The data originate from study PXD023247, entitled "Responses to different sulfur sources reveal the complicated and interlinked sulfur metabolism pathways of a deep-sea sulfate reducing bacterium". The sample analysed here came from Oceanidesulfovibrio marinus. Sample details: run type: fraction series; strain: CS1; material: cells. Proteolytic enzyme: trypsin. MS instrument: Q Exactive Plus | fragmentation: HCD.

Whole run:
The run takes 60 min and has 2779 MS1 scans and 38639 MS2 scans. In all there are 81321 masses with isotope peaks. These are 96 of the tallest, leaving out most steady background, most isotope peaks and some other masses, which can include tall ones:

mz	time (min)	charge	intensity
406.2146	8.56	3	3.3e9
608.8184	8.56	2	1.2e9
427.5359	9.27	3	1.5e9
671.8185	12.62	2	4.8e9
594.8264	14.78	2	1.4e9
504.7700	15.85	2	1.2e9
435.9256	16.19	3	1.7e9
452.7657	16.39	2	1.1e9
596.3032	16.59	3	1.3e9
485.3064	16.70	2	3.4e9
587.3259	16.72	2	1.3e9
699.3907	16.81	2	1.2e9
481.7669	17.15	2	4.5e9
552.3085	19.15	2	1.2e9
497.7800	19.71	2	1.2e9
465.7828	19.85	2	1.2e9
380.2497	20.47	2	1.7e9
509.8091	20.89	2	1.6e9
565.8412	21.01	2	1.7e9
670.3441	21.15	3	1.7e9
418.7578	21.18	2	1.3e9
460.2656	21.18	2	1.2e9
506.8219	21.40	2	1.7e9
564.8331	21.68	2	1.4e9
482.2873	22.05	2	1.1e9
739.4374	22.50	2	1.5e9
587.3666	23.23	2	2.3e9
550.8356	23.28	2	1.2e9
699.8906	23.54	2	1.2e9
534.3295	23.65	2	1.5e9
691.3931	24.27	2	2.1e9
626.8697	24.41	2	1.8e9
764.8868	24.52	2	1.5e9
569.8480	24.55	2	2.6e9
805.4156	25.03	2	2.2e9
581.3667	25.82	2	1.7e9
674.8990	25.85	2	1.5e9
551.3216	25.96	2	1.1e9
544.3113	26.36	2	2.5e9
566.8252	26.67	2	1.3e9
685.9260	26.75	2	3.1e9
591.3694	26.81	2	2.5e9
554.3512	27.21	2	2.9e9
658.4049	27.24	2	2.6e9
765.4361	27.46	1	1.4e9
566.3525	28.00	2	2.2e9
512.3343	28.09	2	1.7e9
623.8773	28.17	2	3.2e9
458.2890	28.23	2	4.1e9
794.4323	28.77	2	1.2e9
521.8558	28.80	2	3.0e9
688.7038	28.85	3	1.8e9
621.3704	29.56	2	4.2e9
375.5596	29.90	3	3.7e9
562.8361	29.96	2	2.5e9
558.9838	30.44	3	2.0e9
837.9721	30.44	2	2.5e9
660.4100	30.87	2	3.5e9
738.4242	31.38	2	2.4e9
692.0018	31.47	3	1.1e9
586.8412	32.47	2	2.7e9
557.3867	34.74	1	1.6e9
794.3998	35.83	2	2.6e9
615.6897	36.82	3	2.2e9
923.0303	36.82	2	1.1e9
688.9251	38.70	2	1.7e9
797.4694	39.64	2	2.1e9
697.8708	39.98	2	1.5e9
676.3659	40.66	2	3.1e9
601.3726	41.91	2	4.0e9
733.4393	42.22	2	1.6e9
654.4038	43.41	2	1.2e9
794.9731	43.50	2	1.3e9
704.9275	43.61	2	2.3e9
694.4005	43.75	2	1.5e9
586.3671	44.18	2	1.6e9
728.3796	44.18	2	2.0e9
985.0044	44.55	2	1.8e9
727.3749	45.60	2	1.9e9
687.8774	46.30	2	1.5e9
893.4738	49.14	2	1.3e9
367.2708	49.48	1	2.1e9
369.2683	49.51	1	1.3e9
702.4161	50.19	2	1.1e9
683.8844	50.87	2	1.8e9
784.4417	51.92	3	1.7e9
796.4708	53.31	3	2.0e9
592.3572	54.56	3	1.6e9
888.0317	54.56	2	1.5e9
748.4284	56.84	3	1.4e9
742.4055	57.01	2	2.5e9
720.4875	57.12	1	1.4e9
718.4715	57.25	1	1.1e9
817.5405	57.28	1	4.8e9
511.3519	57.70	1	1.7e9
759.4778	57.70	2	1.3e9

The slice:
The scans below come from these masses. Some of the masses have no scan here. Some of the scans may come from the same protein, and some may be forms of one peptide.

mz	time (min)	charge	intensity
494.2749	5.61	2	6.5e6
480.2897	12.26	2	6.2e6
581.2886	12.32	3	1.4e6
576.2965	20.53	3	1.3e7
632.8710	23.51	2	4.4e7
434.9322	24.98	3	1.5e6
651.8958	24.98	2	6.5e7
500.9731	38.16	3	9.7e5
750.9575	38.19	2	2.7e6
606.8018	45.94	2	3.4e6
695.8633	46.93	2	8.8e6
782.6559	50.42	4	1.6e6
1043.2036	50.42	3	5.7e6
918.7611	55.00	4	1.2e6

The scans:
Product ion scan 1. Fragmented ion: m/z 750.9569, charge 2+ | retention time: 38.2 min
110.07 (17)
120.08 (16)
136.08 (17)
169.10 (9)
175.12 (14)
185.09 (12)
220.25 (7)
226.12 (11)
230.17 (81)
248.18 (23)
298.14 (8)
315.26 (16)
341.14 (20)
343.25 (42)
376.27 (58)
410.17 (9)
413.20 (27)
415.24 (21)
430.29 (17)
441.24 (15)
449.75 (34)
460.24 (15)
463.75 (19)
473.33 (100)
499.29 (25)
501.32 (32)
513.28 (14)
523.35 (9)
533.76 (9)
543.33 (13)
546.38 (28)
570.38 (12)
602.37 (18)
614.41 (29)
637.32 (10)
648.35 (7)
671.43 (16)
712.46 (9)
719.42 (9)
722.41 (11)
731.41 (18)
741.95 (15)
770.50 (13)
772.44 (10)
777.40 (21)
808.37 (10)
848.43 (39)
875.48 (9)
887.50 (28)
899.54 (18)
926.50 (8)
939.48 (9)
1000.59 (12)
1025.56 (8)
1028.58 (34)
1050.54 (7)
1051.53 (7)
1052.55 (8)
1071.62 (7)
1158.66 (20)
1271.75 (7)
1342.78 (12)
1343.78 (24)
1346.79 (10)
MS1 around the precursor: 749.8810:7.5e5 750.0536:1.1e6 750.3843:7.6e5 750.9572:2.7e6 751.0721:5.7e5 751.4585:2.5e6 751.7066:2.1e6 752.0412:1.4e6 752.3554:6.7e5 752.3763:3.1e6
What it could be:
  (tmt)-LSALGVEEPK(tmt): 0.99
Protein: SAM-dependent methyltransferase (DQK91_11235, A0A6P1ZG47)
Assigned peaks: cleaved tag = 230.17 | a1+ = 315.26 | b1+ = 343.25 | y1+ = 376.27 | b2+ = 430.29 | y2+ = 473.33 | b3+ = 501.32 | y3+ = 602.37 | b4+ = 614.41 | b5+ = 671.43 | y4+ = 731.41 | precursor-H2O++ = 741.95 | b6+ = 770.50 | y6+ = 887.50 | b7+ = 899.54 | y7+ = 1000.59 | b8+ = 1028.58 | y8+ = 1071.62 | y9+ = 1158.66

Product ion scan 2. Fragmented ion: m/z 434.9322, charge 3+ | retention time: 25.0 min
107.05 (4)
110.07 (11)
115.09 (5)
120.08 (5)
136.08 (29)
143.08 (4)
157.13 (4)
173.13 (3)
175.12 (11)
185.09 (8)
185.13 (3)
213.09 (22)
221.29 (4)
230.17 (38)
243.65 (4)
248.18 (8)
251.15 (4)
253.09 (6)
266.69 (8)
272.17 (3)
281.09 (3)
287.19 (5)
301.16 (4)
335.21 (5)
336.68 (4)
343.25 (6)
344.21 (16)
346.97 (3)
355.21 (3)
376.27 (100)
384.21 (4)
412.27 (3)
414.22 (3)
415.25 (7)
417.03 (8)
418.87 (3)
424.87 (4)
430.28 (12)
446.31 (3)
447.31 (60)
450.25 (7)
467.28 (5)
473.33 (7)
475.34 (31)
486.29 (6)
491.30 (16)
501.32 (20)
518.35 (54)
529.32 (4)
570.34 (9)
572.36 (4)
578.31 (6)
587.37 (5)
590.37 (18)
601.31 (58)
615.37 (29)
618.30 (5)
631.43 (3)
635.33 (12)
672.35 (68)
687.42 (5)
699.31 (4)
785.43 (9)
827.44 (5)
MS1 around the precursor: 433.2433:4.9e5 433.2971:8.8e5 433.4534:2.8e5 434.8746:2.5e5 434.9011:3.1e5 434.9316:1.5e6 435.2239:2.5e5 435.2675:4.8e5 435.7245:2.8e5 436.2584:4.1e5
What it could be:
  (tmt)-NAADALAAK(tmt): 0.99
Protein: Transketolase (tkt, A0ABX6NI42)
Assigned peaks: internal AA-CO = 115.09 | internal AA = 143.08 | internal AL-CO = 157.13 | internal AL = 185.13 | cleaved tag = 230.17 | b1+ = 344.21 | y1+ = 376.27 | b2+ = 415.25 | y2-NH3+ = 430.28 | y2+ = 447.31 | b3+ = 486.29 | y3-NH3+ = 501.32 | y3+ = 518.35 | b4+ = 601.31 | y4+ = 631.43 | b5+ = 672.35 | b6+ = 785.43

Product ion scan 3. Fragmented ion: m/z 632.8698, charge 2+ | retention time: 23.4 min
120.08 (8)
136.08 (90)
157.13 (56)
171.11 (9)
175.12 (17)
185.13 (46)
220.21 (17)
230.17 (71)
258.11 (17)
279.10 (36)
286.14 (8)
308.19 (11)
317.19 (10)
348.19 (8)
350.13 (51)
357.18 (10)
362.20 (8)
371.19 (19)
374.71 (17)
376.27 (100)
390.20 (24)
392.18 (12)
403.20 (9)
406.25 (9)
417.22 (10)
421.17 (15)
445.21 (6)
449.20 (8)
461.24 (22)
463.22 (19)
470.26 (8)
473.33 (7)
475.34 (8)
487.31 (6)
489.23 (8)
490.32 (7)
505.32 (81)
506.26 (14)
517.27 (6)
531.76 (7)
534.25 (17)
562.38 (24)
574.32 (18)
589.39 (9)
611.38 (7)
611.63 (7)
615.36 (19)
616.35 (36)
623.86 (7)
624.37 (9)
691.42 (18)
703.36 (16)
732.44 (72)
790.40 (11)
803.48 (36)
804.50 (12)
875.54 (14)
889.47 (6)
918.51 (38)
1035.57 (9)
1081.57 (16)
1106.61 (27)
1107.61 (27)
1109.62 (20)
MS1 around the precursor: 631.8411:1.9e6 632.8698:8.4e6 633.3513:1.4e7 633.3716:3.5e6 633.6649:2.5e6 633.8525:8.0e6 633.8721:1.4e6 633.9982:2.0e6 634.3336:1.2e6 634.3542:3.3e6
What it could be:
  (tmt)-C(cam)AIESVK(tmt): 0.99
Protein: Transketolase (tkt, A0ABX6NI42)
Assigned peaks: cleaved tag = 230.17 | a1+ = 362.20 | y1+ = 376.27 | b1+ = 390.20 | b2+ = 461.24 | y2+ = 475.34 | y3+ = 562.38 | b3+ = 574.32 | precursor-H2O++ = 623.86 | y4+ = 691.42 | b4+ = 703.36 | b5+ = 790.40 | y5+ = 804.50 | y6+ = 875.54 | b6+ = 889.47

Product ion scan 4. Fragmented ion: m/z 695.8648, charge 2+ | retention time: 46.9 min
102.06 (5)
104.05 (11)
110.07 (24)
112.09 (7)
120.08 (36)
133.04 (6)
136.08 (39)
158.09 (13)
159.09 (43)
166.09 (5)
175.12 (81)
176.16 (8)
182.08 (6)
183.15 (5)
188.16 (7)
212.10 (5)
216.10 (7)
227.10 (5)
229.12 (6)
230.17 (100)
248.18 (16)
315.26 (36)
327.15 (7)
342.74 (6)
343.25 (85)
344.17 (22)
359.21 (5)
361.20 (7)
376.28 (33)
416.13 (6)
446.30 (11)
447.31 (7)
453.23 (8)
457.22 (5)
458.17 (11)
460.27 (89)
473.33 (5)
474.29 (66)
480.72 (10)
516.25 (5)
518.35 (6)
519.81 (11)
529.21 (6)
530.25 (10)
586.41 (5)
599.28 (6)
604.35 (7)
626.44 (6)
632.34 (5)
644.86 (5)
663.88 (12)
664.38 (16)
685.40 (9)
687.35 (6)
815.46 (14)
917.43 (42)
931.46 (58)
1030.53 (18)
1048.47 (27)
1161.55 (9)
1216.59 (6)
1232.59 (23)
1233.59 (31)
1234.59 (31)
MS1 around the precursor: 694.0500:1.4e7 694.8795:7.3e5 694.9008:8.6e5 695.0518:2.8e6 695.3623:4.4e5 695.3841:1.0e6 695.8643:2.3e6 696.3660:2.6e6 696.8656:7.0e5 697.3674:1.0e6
What it could be:
  (tmt)-LMPNMDVWR: 0.99
Protein: Transketolase (tkt, A0ABX6NI42)
Assigned peaks: M immonium = 104.05 | R-NH3 immonium = 112.09 | y1-NH3+ = 158.09 | W immonium = 159.09 | y1+ = 175.12 | internal PN = 212.10 | cleaved tag = 230.17 | a1+ = 315.26 | b1+ = 343.25 | y2-NH3+ = 344.17 | y2+ = 361.20 | a2+ = 446.30 | internal PNMD = 458.17 | y3+ = 460.27 | b2+ = 474.29 | b4+ = 685.40 | precursor-NH3++ = 687.35 | y7+ = 917.43 | b6+ = 931.46 | b7+ = 1030.53 | y8+ = 1048.47

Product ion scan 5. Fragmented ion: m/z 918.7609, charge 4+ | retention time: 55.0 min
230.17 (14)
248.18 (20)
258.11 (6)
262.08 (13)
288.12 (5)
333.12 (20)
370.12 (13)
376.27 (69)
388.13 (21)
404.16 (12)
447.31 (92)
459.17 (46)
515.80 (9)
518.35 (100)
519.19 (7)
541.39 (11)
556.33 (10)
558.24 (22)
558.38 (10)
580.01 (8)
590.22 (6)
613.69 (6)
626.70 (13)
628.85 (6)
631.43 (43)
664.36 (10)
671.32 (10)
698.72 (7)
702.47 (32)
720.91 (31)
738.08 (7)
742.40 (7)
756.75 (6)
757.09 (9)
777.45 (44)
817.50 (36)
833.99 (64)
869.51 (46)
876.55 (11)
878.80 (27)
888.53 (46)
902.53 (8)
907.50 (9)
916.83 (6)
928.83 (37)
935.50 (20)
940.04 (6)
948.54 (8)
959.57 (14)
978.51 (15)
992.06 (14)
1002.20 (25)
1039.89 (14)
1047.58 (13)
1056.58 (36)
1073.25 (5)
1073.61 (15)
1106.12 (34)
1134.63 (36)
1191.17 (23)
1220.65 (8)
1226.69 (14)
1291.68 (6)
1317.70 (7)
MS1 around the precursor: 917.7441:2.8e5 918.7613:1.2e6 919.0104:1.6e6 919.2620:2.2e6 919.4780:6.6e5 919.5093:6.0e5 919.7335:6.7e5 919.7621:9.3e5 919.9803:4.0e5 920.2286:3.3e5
Relative to scan 2, the neutral mass is about 2369.24 Da heavier. Recurring here: that scan's y1+, y2+, y3+ and y4+.
What it could be:
  (tmt)-EAEGGK(tmt)PEAILIATGSEVGLAM(ox)NAADALAAK(tmt): 0.99
Protein: Transketolase (tkt, A0ABX6NI42)
Assigned peaks: cleaved tag = 230.17 | internal AEG = 258.11 | internal M(ox)N = 262.08 | internal AM(ox)N = 333.12 | y1+ = 376.27 | internal AM(ox)NA = 404.16 | y2+ = 447.31 | b6++ = 515.80 | y3+ = 518.35 | b8++ = 628.85 | y4+ = 631.43 | b9++ = 664.36 | y5+ = 702.47 | b10++ = 720.91 | b11++ = 777.45 | y6+ = 817.50 | b12++ = 833.99 | b13++ = 869.51 | y7+ = 888.53 | b15-NH3++ = 940.04 | b15++ = 948.54 | y8+ = 959.57 | b16++ = 992.06 | b17-H2O++ = 1047.58 | b17++ = 1056.58 | y9+ = 1073.61 | b18++ = 1106.12 | b19++ = 1134.63 | b20++ = 1191.17 | y10+ = 1220.65 | b21++ = 1226.69 | y11+ = 1291.68

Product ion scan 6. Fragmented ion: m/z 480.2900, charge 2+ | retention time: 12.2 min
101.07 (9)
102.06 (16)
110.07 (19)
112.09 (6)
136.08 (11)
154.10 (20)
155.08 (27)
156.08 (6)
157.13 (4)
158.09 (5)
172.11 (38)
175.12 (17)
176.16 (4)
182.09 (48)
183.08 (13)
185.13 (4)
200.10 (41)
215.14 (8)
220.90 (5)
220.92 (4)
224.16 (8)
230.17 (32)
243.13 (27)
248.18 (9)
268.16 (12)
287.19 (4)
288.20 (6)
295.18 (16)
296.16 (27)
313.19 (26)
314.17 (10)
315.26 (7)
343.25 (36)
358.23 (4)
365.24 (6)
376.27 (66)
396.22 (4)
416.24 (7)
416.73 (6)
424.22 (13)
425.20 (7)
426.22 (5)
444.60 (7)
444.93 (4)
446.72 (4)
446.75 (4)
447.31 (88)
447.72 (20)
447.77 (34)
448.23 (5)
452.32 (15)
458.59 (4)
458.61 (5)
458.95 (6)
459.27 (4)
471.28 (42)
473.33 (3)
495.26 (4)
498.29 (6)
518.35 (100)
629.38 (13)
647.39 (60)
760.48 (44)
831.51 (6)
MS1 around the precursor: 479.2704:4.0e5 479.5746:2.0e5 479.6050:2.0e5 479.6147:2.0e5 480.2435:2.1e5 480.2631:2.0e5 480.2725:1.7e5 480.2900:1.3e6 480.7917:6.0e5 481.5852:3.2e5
What it could be:
  QALEAAK(tmt): 0.99
Protein: Transketolase (tkt, A0ABX6NI42)
Assigned peaks: a1+ = 101.07 | E immonium = 102.06 | internal AL-CO = 157.13 | a2+ = 172.11 | b2-H2O+ = 182.09 | b2-NH3+ = 183.08 | internal AL = 185.13 | b2+ = 200.10 | internal LE-CO = 215.14 | cleaved tag = 230.17 | internal LE = 243.13 | b3-H2O+ = 295.18 | b3-NH3+ = 296.16 | b3+ = 313.19 | internal ALE = 314.17 | y1+ = 376.27 | b4-H2O+ = 424.22 | b4-NH3+ = 425.20 | y2+ = 447.31 | precursor-H2O++ = 471.28 | b5-H2O+ = 495.26 | y3+ = 518.35 | y4-H2O+ = 629.38 | y4+ = 647.39 | y5+ = 760.48 | y6+ = 831.51

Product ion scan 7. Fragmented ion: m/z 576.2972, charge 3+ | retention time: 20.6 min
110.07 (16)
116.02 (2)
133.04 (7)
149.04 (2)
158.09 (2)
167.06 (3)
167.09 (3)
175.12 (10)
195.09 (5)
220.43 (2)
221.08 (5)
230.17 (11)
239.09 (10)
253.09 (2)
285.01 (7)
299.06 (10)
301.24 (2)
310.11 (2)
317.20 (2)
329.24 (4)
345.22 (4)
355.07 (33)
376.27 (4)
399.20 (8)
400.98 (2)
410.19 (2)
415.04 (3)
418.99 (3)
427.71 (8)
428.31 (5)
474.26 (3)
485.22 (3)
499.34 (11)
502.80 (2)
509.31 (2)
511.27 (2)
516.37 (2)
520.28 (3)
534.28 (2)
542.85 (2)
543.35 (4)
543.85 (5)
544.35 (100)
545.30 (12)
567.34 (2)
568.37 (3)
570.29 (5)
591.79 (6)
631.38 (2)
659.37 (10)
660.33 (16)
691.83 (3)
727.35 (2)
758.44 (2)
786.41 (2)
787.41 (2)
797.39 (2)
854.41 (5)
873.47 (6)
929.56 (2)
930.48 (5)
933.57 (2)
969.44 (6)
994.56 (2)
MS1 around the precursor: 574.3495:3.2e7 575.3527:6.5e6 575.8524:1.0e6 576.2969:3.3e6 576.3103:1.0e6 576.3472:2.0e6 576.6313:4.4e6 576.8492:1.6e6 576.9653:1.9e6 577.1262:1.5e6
What it could be:
  (tmt)-VVAC(cam)VDGHDAEAVR: 0.99
Protein: Transketolase (tkt, A0ABX6NI42)
Assigned peaks: H immonium = 110.07 | C(cam) immonium = 133.04 | y1-NH3+ = 158.09 | y1+ = 175.12 | cleaved tag = 230.17 | a1+ = 301.24 | internal DGH = 310.11 | b1+ = 329.24 | y3+ = 345.22 | y7++ = 399.20 | y8++ = 427.71 | b2+ = 428.31 | y4+ = 474.26 | y9++ = 485.22 | b3+ = 499.34 | b8++ = 534.28 | y5+ = 545.30 | precursor-H2O+++ = 570.29 | b9++ = 591.79 | a4+ = 631.38 | b4+ = 659.37 | y6+ = 660.33 | b11++ = 691.83 | b12++ = 727.35 | b5+ = 758.44 | y7+ = 797.39 | y8+ = 854.41 | b6+ = 873.47 | y9+ = 969.44

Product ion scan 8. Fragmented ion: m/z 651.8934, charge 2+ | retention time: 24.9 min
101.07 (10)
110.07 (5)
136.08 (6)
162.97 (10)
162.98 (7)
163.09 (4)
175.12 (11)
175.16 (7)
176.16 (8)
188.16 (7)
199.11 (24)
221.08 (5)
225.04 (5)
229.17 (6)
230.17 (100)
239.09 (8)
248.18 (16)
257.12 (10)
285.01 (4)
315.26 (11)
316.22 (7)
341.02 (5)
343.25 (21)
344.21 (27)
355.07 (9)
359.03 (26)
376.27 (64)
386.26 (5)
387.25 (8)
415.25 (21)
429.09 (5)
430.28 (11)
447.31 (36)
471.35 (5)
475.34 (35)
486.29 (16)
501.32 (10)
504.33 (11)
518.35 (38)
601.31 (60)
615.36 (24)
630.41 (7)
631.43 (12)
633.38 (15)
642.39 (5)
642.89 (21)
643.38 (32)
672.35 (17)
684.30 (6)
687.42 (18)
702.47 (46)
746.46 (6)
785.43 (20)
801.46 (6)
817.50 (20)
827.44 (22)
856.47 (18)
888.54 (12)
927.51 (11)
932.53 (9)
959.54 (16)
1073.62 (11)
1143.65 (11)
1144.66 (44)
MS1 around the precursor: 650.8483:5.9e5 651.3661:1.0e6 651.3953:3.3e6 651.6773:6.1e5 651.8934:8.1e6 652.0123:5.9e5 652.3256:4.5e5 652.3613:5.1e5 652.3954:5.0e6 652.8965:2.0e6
Same neutral mass as scan 2, at another charge and at about the same time. Shared peaks include that scan's b3+, b4+, b5+, b6+, y1+, y2+, y3+ and y4+.
What it could be:
  (tmt)-NAADALAAK(tmt): 0.99
Protein: Transketolase (tkt, A0ABX6NI42)
Assigned peaks: cleaved tag = 230.17 | y4++ = 316.22 | b1+ = 344.21 | y1+ = 376.27 | a2+ = 387.25 | b2+ = 415.25 | y2-NH3+ = 430.28 | y2+ = 447.31 | b3+ = 486.29 | y3-NH3+ = 501.32 | y3+ = 518.35 | b4+ = 601.31 | y4+ = 631.43 | precursor-H2O++ = 642.89 | precursor-NH3++ = 643.38 | b5+ = 672.35 | y5+ = 702.47 | b6+ = 785.43 | y6+ = 817.50 | b7+ = 856.47 | y7+ = 888.54 | b8+ = 927.51

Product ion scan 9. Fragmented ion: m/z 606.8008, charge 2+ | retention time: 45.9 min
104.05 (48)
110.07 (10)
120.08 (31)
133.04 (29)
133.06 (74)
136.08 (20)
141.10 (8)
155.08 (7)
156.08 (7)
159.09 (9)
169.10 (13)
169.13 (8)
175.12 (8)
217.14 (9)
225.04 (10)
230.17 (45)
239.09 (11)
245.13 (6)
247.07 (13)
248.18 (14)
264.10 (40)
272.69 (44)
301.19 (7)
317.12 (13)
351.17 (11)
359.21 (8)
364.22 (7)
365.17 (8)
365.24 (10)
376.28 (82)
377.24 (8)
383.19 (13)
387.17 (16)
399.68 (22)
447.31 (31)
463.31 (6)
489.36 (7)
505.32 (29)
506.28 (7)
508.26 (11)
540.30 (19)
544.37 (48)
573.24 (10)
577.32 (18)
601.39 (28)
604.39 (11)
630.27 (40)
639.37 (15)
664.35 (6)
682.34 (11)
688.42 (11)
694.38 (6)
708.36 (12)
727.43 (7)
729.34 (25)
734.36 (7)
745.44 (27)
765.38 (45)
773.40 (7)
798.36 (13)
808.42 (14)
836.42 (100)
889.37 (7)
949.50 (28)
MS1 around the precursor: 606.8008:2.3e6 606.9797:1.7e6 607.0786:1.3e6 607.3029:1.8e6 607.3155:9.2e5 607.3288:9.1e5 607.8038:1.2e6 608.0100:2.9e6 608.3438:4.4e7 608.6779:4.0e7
What it could be:
  (tmt)-EFAMGAIMN: 0.99
Protein: Transketolase (tkt, A0ABX6NI42)
Assigned peaks: M immonium = 104.05 | F immonium = 120.08 | y1+ = 133.06 | cleaved tag = 230.17 | y2-NH3+ = 247.07 | y2+ = 264.10 | b1+ = 359.21 | b2+ = 506.28 | b3+ = 577.32 | b4+ = 708.36 | b5+ = 765.38 | a6+ = 808.42 | b6+ = 836.42 | b7+ = 949.50

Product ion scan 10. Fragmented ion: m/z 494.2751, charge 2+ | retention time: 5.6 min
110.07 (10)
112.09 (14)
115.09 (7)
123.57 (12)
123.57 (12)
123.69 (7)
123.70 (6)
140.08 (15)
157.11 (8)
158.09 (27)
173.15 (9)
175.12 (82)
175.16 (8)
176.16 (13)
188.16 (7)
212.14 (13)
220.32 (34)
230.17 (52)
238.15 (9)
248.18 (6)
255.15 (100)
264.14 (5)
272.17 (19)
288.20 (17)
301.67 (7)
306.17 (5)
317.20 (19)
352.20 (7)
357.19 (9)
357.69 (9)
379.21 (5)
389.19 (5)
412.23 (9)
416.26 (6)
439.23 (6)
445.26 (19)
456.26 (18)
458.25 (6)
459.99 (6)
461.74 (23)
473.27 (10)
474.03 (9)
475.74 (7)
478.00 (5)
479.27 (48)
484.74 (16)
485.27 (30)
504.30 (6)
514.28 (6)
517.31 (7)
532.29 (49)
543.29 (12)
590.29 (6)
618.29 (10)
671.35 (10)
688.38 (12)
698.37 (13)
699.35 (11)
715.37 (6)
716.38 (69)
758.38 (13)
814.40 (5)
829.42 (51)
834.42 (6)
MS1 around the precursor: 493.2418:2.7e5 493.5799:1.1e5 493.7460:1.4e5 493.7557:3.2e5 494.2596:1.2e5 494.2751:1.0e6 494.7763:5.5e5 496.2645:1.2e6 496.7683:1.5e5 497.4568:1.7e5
What it could be:
  (tmt)-SQSPSPR: 0.95
Protein: Transketolase (tkt, A0ABX6NI42)
Assigned peaks: R-NH3 immonium = 112.09 | y1-H2O+ = 157.11 | y1-NH3+ = 158.09 | y1+ = 175.12 | cleaved tag = 230.17 | y2-NH3+ = 255.15 | y2+ = 272.17 | b1+ = 317.20 | y4-NH3+ = 439.23 | b2+ = 445.26 | y4+ = 456.26 | precursor-H2O++ = 485.27 | a3+ = 504.30 | b3-H2O+ = 514.28 | b3+ = 532.29 | y5+ = 543.29 | y6+ = 671.35 | a5+ = 688.38 | b5-H2O+ = 698.37 | b5-NH3+ = 699.35 | b5+ = 716.38

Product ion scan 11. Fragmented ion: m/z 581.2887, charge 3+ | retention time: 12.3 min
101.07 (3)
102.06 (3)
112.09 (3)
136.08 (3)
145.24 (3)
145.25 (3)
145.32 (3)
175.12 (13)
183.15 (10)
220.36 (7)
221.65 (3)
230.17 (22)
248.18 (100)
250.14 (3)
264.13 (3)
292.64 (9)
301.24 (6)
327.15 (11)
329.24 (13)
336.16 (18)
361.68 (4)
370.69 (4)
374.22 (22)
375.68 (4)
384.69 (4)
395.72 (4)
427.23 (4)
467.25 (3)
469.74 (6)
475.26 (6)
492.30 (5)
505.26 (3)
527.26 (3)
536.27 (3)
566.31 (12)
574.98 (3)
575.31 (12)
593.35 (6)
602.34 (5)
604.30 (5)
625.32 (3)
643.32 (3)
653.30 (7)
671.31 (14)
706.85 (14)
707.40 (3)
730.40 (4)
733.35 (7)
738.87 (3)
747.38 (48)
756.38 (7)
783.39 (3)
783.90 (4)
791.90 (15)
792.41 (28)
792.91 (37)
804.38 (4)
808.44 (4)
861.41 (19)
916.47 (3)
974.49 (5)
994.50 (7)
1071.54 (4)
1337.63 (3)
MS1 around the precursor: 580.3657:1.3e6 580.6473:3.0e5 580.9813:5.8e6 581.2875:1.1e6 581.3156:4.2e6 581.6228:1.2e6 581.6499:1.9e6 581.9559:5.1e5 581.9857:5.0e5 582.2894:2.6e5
What it could be:
  (tmt)-C(cam)HGSPLGAEETAGAR: 0.99
Protein: Transketolase (tkt, A0ABX6NI42)
Assigned peaks: E immonium = 102.06 | R-NH3 immonium = 112.09 | y1+ = 175.12 | cleaved tag = 230.17 | b2++ = 264.13 | b3++ = 292.64 | b4-H2O++ = 327.15 | b4++ = 336.16 | y4+ = 374.22 | b5-H2O++ = 375.68 | b5++ = 384.69 | b7++ = 469.74 | y5+ = 475.26 | b8++ = 505.26 | b2+ = 527.26 | y11++ = 536.27 | y6+ = 604.30 | a4+ = 643.32 | b4-H2O+ = 653.30 | b4+ = 671.31 | y7+ = 733.35 | y8+ = 804.38 | y9+ = 861.41 | y10+ = 974.49 | y11+ = 1071.54

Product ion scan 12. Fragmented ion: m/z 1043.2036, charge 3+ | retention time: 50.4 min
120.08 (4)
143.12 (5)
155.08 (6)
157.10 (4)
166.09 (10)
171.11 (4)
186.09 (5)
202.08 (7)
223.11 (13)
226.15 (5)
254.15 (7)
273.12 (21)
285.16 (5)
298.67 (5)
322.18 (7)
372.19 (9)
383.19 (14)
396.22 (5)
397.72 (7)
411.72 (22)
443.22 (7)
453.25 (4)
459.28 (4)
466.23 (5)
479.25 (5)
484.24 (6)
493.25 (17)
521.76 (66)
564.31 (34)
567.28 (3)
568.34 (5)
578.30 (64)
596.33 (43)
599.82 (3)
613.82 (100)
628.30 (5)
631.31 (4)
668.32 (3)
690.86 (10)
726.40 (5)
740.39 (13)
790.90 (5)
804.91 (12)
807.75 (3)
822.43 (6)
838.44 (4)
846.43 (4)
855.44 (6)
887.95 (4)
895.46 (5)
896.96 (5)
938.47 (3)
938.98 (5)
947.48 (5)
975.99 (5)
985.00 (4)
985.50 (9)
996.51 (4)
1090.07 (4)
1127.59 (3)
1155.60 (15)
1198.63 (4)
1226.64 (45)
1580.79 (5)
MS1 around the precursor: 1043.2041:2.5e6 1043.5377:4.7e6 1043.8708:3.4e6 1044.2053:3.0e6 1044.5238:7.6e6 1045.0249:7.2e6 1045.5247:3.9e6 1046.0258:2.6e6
What it could be:
  (tmt)-TAGHPEYGLAPGVETTTGPLGQGISNAVGF: 0.99
Protein: Transketolase (tkt, A0ABX6NI42)
Assigned peaks: F immonium = 120.08 | internal GL-CO = 143.12 | internal PG = 155.08 | internal GV = 157.10 | y1+ = 166.09 | internal GL = 171.11 | internal GQ = 186.09 | internal SN = 202.08 | y2+ = 223.11 | internal PGV = 254.15 | internal SNA = 273.12 | internal NAV = 285.16 | b4++ = 298.67 | y3+ = 322.18 | internal GISN = 372.19 | internal PGVE = 383.19 | internal PLGQ = 396.22 | b6++ = 411.72 | internal PLGQG = 453.25 | b3+ = 459.28 | b7-H2O++ = 484.24 | b7++ = 493.25 | b8++ = 521.76 | a4+ = 568.34 | b9++ = 578.30 | b4+ = 596.33 | b10++ = 613.82 | internal PEYGLA = 631.31 | b12++ = 690.86 | b13++ = 740.39 | b14++ = 804.91 | b6+ = 822.43 | b15-H2O++ = 846.43 | b15++ = 855.44 | b16-H2O++ = 896.96 | b17-H2O++ = 947.48 | b18-H2O++ = 975.99 | b18++ = 985.00 | b7+ = 985.50 | b20++ = 1090.07 | b9+ = 1155.60 | y13-H2O+ = 1198.63 | b10+ = 1226.64

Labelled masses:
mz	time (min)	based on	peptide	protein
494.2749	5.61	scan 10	(tmt)-SQSPSPR	tkt
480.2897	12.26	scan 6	QALEAAK(tmt)	tkt
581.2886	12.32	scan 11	(tmt)-C(cam)HGSPLGAEETAGAR	tkt
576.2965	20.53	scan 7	(tmt)-VVAC(cam)VDGHDAEAVR	tkt
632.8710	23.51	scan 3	(tmt)-C(cam)AIESVK(tmt)	tkt
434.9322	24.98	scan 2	(tmt)-NAADALAAK(tmt)	tkt
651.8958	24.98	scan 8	(tmt)-NAADALAAK(tmt)	tkt
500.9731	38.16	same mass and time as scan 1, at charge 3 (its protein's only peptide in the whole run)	(tmt)-LSALGVEEPK(tmt)	SAM-dependent methyltransferase (A0A6P1ZG47) (rests on one peptide)
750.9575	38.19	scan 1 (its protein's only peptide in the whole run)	(tmt)-LSALGVEEPK(tmt)	SAM-dependent methyltransferase (A0A6P1ZG47) (rests on one peptide)
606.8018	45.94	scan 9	(tmt)-EFAMGAIMN	tkt
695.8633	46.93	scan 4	(tmt)-LMPNMDVWR	tkt
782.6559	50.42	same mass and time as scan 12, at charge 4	(tmt)-TAGHPEYGLAPGVETTTGPLGQGISNAVGF	tkt
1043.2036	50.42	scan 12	(tmt)-TAGHPEYGLAPGVETTTGPLGQGISNAVGF	tkt
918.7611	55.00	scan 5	(tmt)-EAEGGK(tmt)PEAILIATGSEVGLAM(ox)NAADALAAK(tmt)	tkt

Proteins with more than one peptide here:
- Scans 2, 3, 4, 5, 6, 7, 8, 9, 10, 11 and 12: 10 peptides of Transketolase (tkt, A0ABX6NI42). These scans cover residues 2-8, 100-129, 215-235, 263-277, 415-423, 488-496, 509-515 and 549-579 of its 670 residues.